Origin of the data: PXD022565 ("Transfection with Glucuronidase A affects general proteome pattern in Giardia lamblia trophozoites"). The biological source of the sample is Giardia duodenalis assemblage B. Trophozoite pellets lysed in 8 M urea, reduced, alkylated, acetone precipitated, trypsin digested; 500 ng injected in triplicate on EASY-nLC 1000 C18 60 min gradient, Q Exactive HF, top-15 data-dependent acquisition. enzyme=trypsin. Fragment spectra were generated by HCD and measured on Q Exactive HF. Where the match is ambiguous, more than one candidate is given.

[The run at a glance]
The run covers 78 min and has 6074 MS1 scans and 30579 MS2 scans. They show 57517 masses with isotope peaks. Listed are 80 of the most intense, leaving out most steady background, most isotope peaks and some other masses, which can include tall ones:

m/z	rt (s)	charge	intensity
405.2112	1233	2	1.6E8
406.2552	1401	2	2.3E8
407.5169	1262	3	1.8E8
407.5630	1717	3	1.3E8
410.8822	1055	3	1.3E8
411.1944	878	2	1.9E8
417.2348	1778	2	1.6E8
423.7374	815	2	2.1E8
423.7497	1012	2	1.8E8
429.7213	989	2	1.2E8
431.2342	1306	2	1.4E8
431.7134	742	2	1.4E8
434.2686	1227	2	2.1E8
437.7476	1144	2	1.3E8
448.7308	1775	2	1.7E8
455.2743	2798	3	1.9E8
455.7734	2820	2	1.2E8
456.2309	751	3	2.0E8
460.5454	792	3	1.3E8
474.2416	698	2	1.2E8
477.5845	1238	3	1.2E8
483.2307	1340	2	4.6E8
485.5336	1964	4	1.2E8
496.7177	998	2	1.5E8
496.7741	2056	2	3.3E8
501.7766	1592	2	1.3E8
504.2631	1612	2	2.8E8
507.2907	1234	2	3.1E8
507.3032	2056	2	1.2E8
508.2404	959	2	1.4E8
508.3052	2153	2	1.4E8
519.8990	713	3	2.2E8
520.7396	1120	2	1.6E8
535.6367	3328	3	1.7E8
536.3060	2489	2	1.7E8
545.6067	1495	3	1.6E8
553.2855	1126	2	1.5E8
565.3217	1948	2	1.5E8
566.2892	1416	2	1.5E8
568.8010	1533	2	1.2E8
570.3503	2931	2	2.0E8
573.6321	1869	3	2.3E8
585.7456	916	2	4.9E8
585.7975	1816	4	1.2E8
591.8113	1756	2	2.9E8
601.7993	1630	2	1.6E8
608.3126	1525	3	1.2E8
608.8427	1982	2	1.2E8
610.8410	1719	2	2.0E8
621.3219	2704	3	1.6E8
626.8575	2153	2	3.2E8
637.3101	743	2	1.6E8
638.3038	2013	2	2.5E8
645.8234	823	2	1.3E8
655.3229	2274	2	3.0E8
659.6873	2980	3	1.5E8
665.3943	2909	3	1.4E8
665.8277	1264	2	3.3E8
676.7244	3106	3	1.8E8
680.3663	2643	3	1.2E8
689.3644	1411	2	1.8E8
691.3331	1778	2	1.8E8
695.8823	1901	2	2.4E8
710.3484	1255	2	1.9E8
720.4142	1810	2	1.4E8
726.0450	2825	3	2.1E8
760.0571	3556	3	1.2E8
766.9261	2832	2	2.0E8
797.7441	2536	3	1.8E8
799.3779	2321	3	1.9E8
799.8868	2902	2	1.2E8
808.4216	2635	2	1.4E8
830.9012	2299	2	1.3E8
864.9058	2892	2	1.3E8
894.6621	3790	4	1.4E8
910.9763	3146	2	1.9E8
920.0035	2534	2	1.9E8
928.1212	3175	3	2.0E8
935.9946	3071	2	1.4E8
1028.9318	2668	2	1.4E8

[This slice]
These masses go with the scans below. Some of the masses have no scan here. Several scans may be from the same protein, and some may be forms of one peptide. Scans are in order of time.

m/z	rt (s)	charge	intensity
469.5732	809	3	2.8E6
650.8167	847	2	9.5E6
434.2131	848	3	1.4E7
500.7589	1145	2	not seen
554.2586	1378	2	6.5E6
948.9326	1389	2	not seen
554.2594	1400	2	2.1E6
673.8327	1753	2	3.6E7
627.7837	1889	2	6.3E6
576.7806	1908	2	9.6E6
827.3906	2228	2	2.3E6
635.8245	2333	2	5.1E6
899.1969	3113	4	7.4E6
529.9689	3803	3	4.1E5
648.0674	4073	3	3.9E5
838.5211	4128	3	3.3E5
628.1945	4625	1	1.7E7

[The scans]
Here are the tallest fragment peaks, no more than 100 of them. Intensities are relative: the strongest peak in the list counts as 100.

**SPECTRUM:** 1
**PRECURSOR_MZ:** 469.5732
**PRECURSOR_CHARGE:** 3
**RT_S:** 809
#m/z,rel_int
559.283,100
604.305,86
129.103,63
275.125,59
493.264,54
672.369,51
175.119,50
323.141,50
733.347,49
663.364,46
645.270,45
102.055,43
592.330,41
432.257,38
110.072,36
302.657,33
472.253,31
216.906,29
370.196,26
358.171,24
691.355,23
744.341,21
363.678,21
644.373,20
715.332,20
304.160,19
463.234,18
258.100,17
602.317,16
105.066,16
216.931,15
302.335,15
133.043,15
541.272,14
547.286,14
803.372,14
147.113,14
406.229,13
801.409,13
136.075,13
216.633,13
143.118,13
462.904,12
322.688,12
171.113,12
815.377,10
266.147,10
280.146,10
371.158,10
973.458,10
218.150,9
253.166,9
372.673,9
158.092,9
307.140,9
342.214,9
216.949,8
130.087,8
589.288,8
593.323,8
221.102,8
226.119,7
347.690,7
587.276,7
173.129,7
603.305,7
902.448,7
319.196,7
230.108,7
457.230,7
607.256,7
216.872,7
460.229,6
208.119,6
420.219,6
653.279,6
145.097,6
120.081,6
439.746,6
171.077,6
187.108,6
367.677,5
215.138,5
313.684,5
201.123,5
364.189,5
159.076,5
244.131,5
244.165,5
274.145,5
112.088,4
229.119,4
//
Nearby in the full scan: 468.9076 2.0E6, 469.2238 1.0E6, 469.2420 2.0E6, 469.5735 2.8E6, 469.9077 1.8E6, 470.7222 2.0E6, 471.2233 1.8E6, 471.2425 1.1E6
Best match: HHPSADVAVSSTAK
How sure: very high
Interpreted peaks: 147.113 y1, 218.150 y2, 319.196 y3, 406.229 y4, 493.264 y5, 592.330 y6, 663.364 y7, 275.125 b2, 230.108 b4^2+, 645.270 b6, 323.141 b6^2+, 744.341 b7, 372.673 b7^2+, 815.377 b8, 129.103 y1-H2O, 130.087 y1-NH3, 201.123 y2-NH3, 221.102 b4-H2O^2+, 371.158 internal PSAD, 110.072 H immonium
Apparently also in the isolation window: LRSDSLEGDKER (3+), giving 175.119 y1, 304.160 y2, 432.257 y3, 472.253 b4, 547.286 y4, 559.283 b5, 604.305 y5, 672.369 b6, 733.347 y6, 801.409 b7, 973.458 b9

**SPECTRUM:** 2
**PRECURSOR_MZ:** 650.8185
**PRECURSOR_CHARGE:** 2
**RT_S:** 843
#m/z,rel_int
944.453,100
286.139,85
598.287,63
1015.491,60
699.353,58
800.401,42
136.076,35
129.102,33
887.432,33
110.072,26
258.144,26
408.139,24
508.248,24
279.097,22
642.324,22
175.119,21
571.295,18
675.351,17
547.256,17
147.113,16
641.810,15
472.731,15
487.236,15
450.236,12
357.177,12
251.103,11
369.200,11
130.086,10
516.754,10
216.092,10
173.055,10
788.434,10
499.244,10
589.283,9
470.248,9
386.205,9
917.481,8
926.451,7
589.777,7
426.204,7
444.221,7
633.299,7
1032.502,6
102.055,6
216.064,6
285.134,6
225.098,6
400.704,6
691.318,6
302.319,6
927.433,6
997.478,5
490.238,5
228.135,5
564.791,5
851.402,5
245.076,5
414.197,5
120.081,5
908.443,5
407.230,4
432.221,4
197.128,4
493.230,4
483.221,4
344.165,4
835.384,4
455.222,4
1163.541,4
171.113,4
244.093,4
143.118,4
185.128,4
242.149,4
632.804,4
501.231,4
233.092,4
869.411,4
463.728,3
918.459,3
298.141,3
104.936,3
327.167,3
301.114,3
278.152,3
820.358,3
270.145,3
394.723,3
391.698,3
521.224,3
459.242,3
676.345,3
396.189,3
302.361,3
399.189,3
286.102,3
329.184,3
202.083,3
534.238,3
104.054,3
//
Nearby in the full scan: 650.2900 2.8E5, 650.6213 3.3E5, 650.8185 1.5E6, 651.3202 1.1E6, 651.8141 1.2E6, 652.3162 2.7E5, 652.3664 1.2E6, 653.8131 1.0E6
Best match: DGLAGSTGATTGHR
How sure: very high
Interpreted peaks: 175.119 y1, 369.200 y3, 470.248 y4, 571.295 y5, 699.353 y7, 800.401 y8, 400.704 y8^2+, 887.432 y9, 444.221 y9^2+, 944.453 y10, 472.731 y10^2+, 1015.491 y11, 508.248 y11^2+, 564.791 y12^2+, 173.055 b2, 286.139 b3, 357.177 b4, 414.197 b5, 501.231 b6, 391.698 y8-H2O^2+, 926.451 y10-H2O, 927.433 y10-NH3, 463.728 y10-H2O^2+, 997.478 y11-H2O, 499.244 y11-H2O^2+, 396.189 b5-H2O, 483.221 b6-H2O, 258.144 a3, 329.184 a4, 386.205 a5, 641.810 precursor-H2O^2+, 143.118 internal GL-CO, 171.113 internal GL, 185.128 internal LA, 242.149 internal GLA, 110.072 H immonium

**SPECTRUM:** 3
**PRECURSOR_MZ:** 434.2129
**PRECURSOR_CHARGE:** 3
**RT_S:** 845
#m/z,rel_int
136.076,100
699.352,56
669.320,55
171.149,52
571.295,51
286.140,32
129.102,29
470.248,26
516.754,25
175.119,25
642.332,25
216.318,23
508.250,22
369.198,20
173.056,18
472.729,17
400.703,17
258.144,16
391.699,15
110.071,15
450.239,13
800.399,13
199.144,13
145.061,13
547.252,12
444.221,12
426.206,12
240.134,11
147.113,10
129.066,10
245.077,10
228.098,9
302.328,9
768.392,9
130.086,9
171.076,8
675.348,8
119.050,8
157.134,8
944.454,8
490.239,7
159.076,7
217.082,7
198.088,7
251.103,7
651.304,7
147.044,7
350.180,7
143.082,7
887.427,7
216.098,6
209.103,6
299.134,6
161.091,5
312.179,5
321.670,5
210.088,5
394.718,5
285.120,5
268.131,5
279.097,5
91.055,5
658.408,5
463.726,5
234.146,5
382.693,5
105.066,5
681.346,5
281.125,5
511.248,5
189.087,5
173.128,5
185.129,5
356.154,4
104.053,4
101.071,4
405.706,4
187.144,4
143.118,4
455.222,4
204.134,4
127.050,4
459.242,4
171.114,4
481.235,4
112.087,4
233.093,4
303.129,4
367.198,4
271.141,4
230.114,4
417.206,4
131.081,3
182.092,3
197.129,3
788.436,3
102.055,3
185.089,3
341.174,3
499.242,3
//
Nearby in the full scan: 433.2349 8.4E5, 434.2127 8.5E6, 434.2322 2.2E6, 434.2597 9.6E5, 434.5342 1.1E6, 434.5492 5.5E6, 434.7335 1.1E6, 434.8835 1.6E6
Same neutral mass as scan 2, in a different charge state and at about the same time. The peaks in common include scan 2's y7, y8, y8^2+, y9, y9^2+, y10, y10^2+ and y11^2+.
Best match: DGLAGSTGATTGHR
How sure: very high
Interpreted peaks: 175.119 y1, 312.179 y2, 369.198 y3, 470.248 y4, 571.295 y5, 642.332 y6, 321.670 y6^2+, 699.352 y7, 350.180 y7^2+, 800.399 y8, 400.703 y8^2+, 887.427 y9, 444.221 y9^2+, 944.454 y10, 472.729 y10^2+, 508.250 y11^2+, 173.056 b2, 286.140 b3, 681.346 y7-H2O, 341.174 y7-H2O^2+, 391.699 y8-H2O^2+, 463.726 y10-H2O^2+, 499.242 y11-H2O^2+, 268.131 b3-H2O, 145.061 a2, 258.144 a3, 198.088 internal AGS-H2O, 216.098 internal AGS, 230.114 internal TGA, 303.129 internal GSTG, 110.071 H immonium, 112.087 R-NH3 immonium

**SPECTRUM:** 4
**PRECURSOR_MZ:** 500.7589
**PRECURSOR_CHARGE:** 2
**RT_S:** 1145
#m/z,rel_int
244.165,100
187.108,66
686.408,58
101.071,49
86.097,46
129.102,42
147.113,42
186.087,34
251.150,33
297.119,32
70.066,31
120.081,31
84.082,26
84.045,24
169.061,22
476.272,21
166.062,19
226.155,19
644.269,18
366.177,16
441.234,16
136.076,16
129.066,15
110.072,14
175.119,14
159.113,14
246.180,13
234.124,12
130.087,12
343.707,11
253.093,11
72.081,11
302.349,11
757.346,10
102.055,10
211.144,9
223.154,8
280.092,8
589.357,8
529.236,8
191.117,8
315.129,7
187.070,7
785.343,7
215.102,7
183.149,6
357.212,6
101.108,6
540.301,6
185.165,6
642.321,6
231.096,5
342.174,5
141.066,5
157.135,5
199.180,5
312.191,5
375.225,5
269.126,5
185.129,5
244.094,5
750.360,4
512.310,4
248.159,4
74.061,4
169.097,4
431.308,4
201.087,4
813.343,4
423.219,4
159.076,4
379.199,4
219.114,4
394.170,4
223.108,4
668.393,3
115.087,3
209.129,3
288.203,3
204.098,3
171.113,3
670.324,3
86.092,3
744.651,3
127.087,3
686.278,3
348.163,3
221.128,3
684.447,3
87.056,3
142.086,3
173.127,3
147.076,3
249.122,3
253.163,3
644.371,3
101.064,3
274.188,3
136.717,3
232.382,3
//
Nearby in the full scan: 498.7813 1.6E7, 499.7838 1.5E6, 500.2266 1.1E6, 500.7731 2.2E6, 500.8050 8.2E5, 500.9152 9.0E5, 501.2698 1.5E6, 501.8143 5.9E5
Best match: IHDYIDPK
How sure: very high
Protein: Putative lipid binding protein/ start domain (QR46_0424, A0A132NZS5)
Interpreted peaks: 147.113 y1, 244.165 y2, 750.360 y6, 251.150 b2, 366.177 b3, 529.236 b4, 642.321 b5, 757.346 b6, 129.102 y1-H2O, 130.087 y1-NH3, 226.155 y2-H2O, 348.163 b3-H2O, 223.154 a2, 70.066 P immonium, 84.082 K-NH3 immonium, 86.097 L/I immonium, 101.108 K immonium, 110.072 H immonium, 136.076 Y immonium
Apparently also in the isolation window: EGQPLTEVK (2+), giving 187.070 b2, 246.180 y2, 315.129 b3, 375.225 y3, 476.272 y4, 589.357 y5, 686.408 y6

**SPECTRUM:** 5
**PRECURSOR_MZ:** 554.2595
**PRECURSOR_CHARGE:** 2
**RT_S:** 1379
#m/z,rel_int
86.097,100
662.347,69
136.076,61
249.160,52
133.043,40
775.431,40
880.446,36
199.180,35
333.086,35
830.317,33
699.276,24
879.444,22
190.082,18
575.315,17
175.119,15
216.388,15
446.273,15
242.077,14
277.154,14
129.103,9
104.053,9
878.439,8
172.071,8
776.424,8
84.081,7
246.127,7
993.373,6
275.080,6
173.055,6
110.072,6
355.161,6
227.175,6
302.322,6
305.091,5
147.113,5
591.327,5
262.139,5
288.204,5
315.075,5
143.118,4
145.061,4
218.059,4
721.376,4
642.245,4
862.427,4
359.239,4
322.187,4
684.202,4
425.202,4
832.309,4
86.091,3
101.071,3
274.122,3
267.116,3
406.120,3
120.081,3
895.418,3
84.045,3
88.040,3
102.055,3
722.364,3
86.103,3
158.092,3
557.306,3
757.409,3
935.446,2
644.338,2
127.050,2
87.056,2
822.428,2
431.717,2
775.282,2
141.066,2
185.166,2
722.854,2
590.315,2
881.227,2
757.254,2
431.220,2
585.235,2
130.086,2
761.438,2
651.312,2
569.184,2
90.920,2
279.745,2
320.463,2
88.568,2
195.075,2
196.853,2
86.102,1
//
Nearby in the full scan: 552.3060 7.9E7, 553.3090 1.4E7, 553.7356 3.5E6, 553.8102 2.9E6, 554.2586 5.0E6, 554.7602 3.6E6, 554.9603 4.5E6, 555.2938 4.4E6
Best match: DGC(cam)LSESALR
How sure: very high
Interpreted peaks: 175.119 y1, 288.204 y2, 359.239 y3, 446.273 y4, 575.315 y5, 662.347 y6, 775.431 y7, 173.055 b2, 333.086 b3, 158.092 y1-NH3, 557.306 y5-H2O, 644.338 y6-H2O, 315.075 b3-H2O, 88.040 a1, 145.061 a2, 305.091 a3, 84.045 E-H2O immonium, 86.097 L/I immonium, 102.055 E immonium, 133.043 C(cam) immonium
Apparently also in the isolation window: LYMGGC(cam)YDK (2+), giving 147.113 y1, 262.139 y2, 277.154 b2, 425.202 y3, 585.235 y4, 699.276 y6, 830.317 y7

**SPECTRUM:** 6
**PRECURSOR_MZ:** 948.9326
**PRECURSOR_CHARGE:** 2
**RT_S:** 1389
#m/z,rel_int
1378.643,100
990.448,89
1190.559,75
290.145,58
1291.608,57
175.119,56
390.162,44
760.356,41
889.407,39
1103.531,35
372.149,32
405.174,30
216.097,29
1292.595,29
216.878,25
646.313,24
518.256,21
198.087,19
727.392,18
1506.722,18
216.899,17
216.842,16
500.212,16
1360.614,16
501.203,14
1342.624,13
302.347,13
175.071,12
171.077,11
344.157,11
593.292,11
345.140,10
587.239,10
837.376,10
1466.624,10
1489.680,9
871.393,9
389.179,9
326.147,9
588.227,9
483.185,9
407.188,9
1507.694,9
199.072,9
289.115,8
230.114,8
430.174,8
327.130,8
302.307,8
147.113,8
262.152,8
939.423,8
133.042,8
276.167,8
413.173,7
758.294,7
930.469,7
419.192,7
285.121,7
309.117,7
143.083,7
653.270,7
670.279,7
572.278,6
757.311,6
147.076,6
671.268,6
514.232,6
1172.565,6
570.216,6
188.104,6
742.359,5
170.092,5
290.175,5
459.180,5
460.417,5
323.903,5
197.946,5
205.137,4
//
Best match: SSNTQSTSLTENQLDDR with an M+1 precursor
How sure: very high
Interpreted peaks: 175.119 y1, 290.145 y2, 405.174 y3, 518.256 y4, 646.313 y5, 760.356 y6, 889.407 y7, 990.448 y8, 1103.531 y9, 1190.559 y10, 1291.608 y11, 1378.643 y12, 175.071 b2, 289.115 b3, 390.162 b4, 871.393 y7-H2O, 1172.565 y10-H2O, 1489.680 y13-NH3, 372.149 b4-H2O, 500.212 b5-H2O, 587.239 b6-H2O, 588.227 b6-NH3, 147.076 a2, 939.423 precursor-H2O^2+, 188.104 internal NT-CO, 198.087 internal NT-H2O, 216.097 internal NT, 230.114 internal TQ, 326.147 internal NTQ-H2O, 327.130 internal TEN-H2O, 344.157 internal NTQ, 345.140 internal TEN

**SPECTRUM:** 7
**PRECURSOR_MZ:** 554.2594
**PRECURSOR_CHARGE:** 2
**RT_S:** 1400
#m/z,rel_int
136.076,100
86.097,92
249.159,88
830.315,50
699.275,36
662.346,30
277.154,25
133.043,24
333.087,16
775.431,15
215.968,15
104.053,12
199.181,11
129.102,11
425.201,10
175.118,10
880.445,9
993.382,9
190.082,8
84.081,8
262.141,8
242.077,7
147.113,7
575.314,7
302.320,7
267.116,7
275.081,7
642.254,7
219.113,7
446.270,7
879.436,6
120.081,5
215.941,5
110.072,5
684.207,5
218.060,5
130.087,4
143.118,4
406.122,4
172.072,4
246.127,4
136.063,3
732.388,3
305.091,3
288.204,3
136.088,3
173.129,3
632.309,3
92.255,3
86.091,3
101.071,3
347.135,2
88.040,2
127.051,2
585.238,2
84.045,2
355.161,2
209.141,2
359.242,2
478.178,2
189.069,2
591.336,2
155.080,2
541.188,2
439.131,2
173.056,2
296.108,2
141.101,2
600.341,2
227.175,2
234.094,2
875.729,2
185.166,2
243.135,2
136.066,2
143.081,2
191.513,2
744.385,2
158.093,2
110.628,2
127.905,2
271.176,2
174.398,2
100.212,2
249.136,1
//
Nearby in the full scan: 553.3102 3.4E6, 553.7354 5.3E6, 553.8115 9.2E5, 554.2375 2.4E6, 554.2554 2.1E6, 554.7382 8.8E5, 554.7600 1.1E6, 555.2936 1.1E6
The same precursor as scan 5 and at about the same time. The peaks in common include that scan's b3, y1, y2, y3, y4, y5, y6 and y7.
Best match: DGC(cam)LSESALR
How sure: very high
Interpreted peaks: 175.118 y1, 288.204 y2, 359.242 y3, 446.270 y4, 575.314 y5, 662.346 y6, 775.431 y7, 173.056 b2, 333.087 b3, 158.093 y1-NH3, 271.176 y2-NH3, 88.040 a1, 305.091 a3, 84.045 E-H2O immonium, 86.097 L/I immonium, 133.043 C(cam) immonium
Apparently also in the isolation window: LYMGGC(cam)YDK (2+), giving 147.113 y1, 262.141 y2, 277.154 b2, 425.201 y3, 585.238 y4, 642.254 y5, 699.275 y6, 830.315 y7, 993.382 y8

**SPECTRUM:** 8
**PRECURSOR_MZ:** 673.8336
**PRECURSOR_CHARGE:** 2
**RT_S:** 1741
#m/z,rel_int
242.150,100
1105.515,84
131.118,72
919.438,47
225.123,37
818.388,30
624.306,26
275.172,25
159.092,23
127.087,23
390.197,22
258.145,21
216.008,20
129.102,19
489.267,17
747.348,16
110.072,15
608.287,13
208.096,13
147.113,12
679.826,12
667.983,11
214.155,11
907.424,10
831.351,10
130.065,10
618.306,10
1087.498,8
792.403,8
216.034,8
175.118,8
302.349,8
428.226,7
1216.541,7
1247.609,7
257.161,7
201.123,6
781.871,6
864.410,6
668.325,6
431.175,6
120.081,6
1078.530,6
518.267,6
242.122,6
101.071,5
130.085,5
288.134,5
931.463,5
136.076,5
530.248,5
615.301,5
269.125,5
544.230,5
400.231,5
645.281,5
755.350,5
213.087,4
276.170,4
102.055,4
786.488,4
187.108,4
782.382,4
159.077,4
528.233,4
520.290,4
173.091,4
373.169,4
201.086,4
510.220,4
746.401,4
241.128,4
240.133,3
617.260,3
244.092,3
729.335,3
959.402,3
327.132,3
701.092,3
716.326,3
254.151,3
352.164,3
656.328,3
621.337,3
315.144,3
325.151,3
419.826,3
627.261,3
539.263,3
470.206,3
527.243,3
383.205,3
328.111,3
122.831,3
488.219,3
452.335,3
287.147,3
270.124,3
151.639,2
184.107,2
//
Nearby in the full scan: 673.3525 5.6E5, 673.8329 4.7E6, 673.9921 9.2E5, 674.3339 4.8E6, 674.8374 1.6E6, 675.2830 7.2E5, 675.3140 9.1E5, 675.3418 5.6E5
Best match: LQWTAEEVDQK
How sure: very high
Interpreted peaks: 147.113 y1, 275.172 y2, 390.197 y3, 489.267 y4, 618.306 y5, 747.348 y6, 818.388 y7, 919.438 y8, 1105.515 y9, 242.150 b2, 428.226 b3, 129.102 y1-H2O, 130.085 y1-NH3, 257.161 y2-H2O, 258.145 y2-NH3, 373.169 y3-NH3, 729.335 y6-H2O, 1087.498 y9-H2O, 1216.541 y10-NH3, 608.287 y10-H2O^2+, 225.123 b2-NH3, 214.155 a2, 400.231 a3, 173.091 internal TA, 201.086 internal AE, 244.092 internal DQ, 270.124 internal WT-H2O, 288.134 internal WT, 315.144 internal QW, 431.175 internal TAEE, 101.071 Q immonium, 102.055 E immonium, 159.092 W immonium

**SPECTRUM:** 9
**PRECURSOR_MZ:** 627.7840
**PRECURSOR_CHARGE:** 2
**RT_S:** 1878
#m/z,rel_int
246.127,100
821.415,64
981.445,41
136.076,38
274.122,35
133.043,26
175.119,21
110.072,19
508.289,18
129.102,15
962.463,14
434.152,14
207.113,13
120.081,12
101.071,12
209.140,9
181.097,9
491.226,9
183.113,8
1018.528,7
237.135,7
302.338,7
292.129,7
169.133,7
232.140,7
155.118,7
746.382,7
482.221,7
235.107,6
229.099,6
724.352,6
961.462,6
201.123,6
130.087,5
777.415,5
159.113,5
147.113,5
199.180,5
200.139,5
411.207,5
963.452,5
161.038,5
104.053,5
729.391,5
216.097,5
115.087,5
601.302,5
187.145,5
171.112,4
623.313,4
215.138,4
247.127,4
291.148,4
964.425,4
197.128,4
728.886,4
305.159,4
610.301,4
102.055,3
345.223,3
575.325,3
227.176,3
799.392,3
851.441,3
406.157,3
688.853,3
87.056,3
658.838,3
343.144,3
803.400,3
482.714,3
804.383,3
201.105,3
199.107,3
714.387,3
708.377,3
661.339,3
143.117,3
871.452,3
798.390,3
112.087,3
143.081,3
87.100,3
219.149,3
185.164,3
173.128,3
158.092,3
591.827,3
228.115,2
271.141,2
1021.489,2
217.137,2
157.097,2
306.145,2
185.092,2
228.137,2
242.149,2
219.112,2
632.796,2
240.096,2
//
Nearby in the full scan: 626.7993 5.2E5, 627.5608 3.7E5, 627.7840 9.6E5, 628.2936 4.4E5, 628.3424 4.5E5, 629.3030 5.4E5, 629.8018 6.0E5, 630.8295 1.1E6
Best match: C(cam)IC(cam)PTDYIGR
How sure: very high
Interpreted peaks: 175.119 y1, 232.140 y2, 345.223 y3, 508.289 y4, 623.313 y5, 821.415 y7, 411.207 y7^2+, 981.445 y8, 491.226 y8^2+, 274.122 b2, 434.152 b3, 158.092 y1-NH3, 803.400 y7-H2O, 804.383 y7-NH3, 964.425 y8-NH3, 482.221 y8-H2O^2+, 482.714 y8-NH3^2+, 133.043 a1, 246.127 a2, 406.157 a3, 143.117 internal IG-CO, 171.112 internal IG, 181.097 internal PT-H2O, 199.107 internal PT, 112.087 R-NH3 immonium, 136.076 Y immonium

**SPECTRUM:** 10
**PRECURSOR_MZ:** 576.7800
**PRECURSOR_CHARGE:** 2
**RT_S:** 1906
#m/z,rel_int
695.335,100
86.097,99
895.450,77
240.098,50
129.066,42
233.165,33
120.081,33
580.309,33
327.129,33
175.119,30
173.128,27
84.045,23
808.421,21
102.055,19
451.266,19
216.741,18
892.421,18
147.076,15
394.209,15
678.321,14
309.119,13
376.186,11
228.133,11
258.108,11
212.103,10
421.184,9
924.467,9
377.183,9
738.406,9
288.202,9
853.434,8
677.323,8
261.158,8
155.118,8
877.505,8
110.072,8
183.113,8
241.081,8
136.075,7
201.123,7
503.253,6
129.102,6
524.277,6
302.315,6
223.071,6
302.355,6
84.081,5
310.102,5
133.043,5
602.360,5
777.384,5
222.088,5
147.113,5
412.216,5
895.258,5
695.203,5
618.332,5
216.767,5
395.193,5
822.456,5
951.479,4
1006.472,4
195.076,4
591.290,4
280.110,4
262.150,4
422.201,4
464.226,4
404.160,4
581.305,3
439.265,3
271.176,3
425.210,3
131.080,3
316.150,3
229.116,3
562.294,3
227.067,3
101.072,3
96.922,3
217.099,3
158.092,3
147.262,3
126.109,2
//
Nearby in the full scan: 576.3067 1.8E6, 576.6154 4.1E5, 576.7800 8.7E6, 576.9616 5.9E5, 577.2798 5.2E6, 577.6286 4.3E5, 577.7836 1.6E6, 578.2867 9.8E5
Best match: EQSIDEYLR
How sure: very high
Interpreted peaks: 175.119 y1, 288.202 y2, 451.266 y3, 580.309 y4, 695.335 y5, 808.421 y6, 895.450 y7, 258.108 b2, 158.092 y1-NH3, 271.176 y2-NH3, 562.294 y4-H2O, 677.323 y5-H2O, 503.253 y8-H2O^2+, 240.098 b2-H2O, 241.081 b2-NH3, 327.129 b3-H2O, 102.055 a1, 173.128 internal SI-CO, 183.113 internal SI-H2O, 201.123 internal SI, 229.116 internal ID, 316.150 internal SID, 84.045 E-H2O immonium, 86.097 L/I immonium, 101.072 Q immonium, 136.075 Y immonium

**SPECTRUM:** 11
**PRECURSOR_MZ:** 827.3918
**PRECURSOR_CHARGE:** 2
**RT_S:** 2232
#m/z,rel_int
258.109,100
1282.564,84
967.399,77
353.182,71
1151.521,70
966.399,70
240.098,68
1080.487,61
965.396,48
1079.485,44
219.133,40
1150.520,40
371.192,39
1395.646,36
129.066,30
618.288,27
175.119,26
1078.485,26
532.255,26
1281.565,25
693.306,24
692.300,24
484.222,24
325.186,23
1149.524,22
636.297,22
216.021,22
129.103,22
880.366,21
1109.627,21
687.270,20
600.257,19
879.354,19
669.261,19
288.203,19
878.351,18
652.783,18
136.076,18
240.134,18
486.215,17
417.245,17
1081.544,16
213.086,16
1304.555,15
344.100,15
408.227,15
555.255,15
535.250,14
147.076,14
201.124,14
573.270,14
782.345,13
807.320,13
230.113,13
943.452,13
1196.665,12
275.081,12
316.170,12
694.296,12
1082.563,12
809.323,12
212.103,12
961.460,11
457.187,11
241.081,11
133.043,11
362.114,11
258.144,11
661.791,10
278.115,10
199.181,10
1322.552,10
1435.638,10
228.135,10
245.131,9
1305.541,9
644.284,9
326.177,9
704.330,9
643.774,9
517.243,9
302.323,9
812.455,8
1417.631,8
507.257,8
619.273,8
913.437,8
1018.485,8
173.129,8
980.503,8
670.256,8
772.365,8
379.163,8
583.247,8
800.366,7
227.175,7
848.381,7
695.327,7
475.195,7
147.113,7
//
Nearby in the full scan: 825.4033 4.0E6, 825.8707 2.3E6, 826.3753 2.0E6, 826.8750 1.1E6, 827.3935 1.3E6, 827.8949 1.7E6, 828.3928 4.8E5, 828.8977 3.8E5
Best match: EKNYTPDIC(cam)NSILS
How sure: high
Interpreted peaks: 219.133 y2, 1018.485 y9, 258.144 b2, 535.250 b4, 636.297 b5, 848.381 b7, 961.460 b8, 661.791 b11^2+, 1435.638 b12, 201.124 y2-H2O, 240.134 b2-H2O, 517.243 b4-H2O, 618.288 b5-H2O, 619.273 b5-NH3, 943.452 b8-H2O, 1304.555 b11-H2O, 1305.541 b11-NH3, 652.783 b11-H2O^2+, 1417.631 b12-H2O, 507.257 a4, 133.043 C(cam) immonium, 136.076 Y immonium
Apparently also in the isolation window: EQIMALSADC(cam)DELR (2+), giving 175.119 y1, 258.109 b2, 288.203 y2, 371.192 b3, 417.245 y3, 573.270 b5, 692.300 y5, 965.396 y8, 1078.485 y9, 1149.524 y10

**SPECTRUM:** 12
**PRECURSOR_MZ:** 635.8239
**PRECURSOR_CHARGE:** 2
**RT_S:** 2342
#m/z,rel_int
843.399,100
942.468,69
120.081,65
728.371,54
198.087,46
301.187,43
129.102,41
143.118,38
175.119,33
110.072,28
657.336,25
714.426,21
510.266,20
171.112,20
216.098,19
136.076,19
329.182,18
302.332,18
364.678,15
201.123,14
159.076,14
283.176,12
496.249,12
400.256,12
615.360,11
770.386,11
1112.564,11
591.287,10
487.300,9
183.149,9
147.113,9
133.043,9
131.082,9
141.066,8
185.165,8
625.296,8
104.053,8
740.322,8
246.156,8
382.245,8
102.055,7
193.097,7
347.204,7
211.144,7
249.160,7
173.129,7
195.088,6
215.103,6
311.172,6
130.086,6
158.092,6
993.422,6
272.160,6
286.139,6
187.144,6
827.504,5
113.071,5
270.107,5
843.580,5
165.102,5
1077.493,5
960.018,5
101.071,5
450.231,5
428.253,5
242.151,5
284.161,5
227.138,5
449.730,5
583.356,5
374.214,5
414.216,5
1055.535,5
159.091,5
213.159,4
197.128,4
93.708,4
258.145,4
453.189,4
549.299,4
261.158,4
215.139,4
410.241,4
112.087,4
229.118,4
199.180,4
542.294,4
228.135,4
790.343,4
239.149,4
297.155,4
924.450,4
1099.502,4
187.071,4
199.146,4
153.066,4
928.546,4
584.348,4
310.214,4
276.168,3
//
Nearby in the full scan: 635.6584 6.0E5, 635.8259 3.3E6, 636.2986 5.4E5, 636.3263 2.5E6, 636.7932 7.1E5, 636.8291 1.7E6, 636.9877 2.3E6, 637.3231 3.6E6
Best match: GTGLVDAFYTAR
How sure: very high
Interpreted peaks: 175.119 y1, 246.156 y2, 347.204 y3, 510.266 y4, 657.336 y5, 728.371 y6, 843.399 y7, 942.468 y8, 1112.564 y10, 159.076 b2, 216.098 b3, 329.182 b4, 428.253 b5, 924.450 b9, 158.092 y1-NH3, 141.066 b2-H2O, 198.087 b3-H2O, 311.172 b4-H2O, 410.241 b5-H2O, 131.082 a2, 301.187 a4, 400.256 a5, 143.118 internal GL-CO, 171.112 internal GL, 185.165 internal LV-CO, 187.071 internal DA, 213.159 internal LV, 215.103 internal VD, 272.160 internal TGL, 286.139 internal VDA, 112.087 R-NH3 immonium, 120.081 F immonium, 136.076 Y immonium

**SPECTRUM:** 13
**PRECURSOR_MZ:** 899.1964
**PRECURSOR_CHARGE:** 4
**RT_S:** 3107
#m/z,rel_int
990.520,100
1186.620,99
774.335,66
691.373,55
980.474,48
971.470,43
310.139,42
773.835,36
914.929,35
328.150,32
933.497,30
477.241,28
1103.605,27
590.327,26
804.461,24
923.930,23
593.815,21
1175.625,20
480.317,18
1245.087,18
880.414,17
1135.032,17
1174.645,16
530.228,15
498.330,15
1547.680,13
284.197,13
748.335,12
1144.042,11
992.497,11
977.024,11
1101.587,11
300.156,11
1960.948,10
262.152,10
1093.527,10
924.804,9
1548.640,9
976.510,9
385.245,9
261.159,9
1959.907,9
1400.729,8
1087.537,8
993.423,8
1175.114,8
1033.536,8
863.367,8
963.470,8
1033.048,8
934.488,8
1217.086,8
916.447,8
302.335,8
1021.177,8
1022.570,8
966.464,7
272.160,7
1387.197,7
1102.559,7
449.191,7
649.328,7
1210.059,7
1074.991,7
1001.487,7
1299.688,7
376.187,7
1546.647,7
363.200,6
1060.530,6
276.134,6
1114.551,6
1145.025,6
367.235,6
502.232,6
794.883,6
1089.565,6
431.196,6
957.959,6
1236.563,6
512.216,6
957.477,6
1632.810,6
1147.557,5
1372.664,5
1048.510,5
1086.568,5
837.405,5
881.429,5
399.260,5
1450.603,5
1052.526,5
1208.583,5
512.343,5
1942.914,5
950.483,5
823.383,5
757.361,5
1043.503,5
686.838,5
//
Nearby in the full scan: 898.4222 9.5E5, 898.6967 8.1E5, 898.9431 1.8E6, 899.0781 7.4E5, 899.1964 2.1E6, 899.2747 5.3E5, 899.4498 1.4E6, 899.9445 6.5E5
Best match: IDQTEHLLHGLDSEGNSLPETMAIGELTLNTSR with an M+2 precursor
How sure: very high
Interpreted peaks: 262.152 y2, 363.200 y3, 477.241 y4, 590.327 y5, 691.373 y6, 804.461 y7, 933.497 y8, 990.520 y9, 1103.605 y10, 1174.645 y11, 1632.810 y15, 881.429 y25^3+, 837.405 b7, 950.483 b8, 1087.537 b9, 1372.664 b12, 686.838 b12^2+, 794.883 b14^2+, 823.383 b15^2+, 880.414 b16^2+, 923.930 b17^2+, 1959.907 b18, 980.474 b18^2+, 1093.527 b20^2+, 1144.042 b21^2+, 1245.087 b23^2+, 1001.487 b28^3+, 1086.568 y10-NH3, 914.929 b17-H2O^2+, 1942.914 b18-NH3, 971.470 b18-H2O^2+, 1135.032 b21-H2O^2+, 1236.563 b23-NH3^2+, 300.156 internal IGE, 310.139 internal PET-H2O, 328.150 internal PET, 530.228 internal PETMA

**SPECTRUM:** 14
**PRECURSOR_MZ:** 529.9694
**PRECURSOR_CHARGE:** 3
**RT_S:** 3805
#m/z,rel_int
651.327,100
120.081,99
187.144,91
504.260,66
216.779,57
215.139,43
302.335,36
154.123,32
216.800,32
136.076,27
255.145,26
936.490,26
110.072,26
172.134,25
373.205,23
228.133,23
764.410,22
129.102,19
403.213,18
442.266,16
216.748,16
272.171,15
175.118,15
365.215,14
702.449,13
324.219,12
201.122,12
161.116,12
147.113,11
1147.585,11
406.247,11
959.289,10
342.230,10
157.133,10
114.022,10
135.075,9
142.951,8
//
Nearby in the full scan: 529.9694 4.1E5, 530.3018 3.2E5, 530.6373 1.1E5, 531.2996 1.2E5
Best match: TLLNPLATIFTMPR
How sure: low
Also possible: TILNPLATIFTMPR [low]
Mass alone cannot separate the I and L versions.
Interpreted peaks, taking the likeliest candidate: 175.118 y1, 272.171 y2, 403.213 y3, 504.260 y4, 651.327 y5, 764.410 y6, 936.490 y8, 215.139 b2, 442.266 b4, 255.145 y2-NH3, 187.144 a2, 228.133 internal LN, 120.081 F immonium

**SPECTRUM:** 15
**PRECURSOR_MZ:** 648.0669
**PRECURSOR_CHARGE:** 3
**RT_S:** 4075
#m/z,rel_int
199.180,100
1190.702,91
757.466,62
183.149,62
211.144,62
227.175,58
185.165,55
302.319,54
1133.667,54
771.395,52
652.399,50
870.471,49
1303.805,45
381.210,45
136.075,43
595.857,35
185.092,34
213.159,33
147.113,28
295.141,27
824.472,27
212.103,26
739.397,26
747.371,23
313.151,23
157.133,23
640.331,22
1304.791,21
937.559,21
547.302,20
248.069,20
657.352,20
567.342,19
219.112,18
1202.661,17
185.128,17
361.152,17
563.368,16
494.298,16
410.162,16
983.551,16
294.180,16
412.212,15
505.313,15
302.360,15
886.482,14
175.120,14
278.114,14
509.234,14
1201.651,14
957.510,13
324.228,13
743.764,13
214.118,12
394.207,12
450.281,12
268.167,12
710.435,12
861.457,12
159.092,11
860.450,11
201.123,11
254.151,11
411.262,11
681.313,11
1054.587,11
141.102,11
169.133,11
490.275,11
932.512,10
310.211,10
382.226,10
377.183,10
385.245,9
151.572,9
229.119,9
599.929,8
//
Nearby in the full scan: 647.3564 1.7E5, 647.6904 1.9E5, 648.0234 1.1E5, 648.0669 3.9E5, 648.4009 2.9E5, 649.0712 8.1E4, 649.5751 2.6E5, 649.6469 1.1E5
Best match: LLTTPIIGPVLNFIFKR
How sure: very high
Interpreted peaks: 175.120 y1, 450.281 y3, 563.368 y4, 710.435 y5, 824.472 y6, 937.559 y7, 1133.667 y9, 567.342 y9^2+, 1190.702 y10, 595.857 y10^2+, 1303.805 y11, 652.399 y11^2+, 757.466 y13^2+, 227.175 b2, 310.211 b3-H2O, 411.262 b4-H2O, 199.180 a2, 254.151 internal GPV, 268.167 internal IGP, 324.228 internal PII
Apparently also in the isolation window: VLDPNTVFALVNYISFK (3+), giving 147.113 y1, 213.159 b2, 294.180 y2, 381.210 y3, 494.298 y4, 640.331 b6, 739.397 b7, 870.471 y7, 983.551 y8, 1054.587 y9

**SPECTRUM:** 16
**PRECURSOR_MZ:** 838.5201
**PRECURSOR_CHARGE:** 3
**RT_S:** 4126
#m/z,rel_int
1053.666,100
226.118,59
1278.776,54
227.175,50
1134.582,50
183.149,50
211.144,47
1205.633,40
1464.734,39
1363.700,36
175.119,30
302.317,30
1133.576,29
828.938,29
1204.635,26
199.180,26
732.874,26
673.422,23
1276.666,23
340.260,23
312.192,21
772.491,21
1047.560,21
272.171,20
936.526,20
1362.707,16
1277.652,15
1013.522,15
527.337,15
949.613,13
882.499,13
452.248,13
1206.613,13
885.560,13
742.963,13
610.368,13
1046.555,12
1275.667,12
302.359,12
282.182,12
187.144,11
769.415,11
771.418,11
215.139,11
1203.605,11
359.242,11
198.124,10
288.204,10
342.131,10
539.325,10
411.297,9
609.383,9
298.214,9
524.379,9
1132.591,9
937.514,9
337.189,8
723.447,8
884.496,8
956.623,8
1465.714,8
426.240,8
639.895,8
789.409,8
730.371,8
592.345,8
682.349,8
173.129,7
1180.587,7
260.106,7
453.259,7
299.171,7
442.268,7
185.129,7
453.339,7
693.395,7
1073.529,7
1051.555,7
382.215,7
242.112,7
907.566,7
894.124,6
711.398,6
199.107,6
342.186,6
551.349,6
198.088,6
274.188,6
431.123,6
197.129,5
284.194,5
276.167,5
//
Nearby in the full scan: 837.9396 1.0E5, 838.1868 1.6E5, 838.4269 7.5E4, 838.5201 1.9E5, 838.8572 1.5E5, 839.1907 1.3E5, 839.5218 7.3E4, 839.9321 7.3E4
Best match: LLLLASGPLALATPQPAIVGLLSGVK with an M+1 precursor
How sure: high
Protein: Uncharacterized protein (QR46_4563, A0A132NN24)
Interpreted peaks: 673.422 y7, 772.491 y8, 956.623 y10, 1053.666 y11, 527.337 y11^2+, 1278.776 y13, 639.895 y13^2+, 227.175 b2, 340.260 b3, 453.339 b4, 524.379 b5, 949.613 b10, 199.180 a2, 242.112 internal SGP, 282.182 internal PLA, 284.194 internal AIV, 298.214 internal LLA, 411.297 internal LLLA

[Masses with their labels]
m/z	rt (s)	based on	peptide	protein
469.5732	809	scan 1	HHPSADVAVSSTAK	-
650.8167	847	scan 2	DGLAGSTGATTGHR	-
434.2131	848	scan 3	DGLAGSTGATTGHR	-
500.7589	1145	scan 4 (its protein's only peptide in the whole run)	IHDYIDPK	Putative lipid binding protein/ start domain (A0A132NZS5) (rests on one peptide)
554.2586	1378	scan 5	DGC(cam)LSESALR	-
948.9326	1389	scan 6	SSNTQSTSLTENQLDDR with an M+1 precursor	-
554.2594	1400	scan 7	DGC(cam)LSESALR	-
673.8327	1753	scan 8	LQWTAEEVDQK	-
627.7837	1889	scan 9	C(cam)IC(cam)PTDYIGR	-
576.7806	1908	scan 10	EQSIDEYLR	-
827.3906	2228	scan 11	EKNYTPDIC(cam)NSILS	-
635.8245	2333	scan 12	GTGLVDAFYTAR	-
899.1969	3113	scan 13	IDQTEHLLHGLDSEGNSLPETMAIGELTLNTSR with an M+2 precursor	-
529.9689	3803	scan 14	TLLNPLATIFTMPR (I or L uncertain)	-
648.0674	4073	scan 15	LLTTPIIGPVLNFIFKR	-
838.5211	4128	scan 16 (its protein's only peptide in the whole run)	LLLLASGPLALATPQPAIVGLLSGVK with an M+1 precursor	Uncharacterized protein (A0A132NN24) (rests on one peptide)
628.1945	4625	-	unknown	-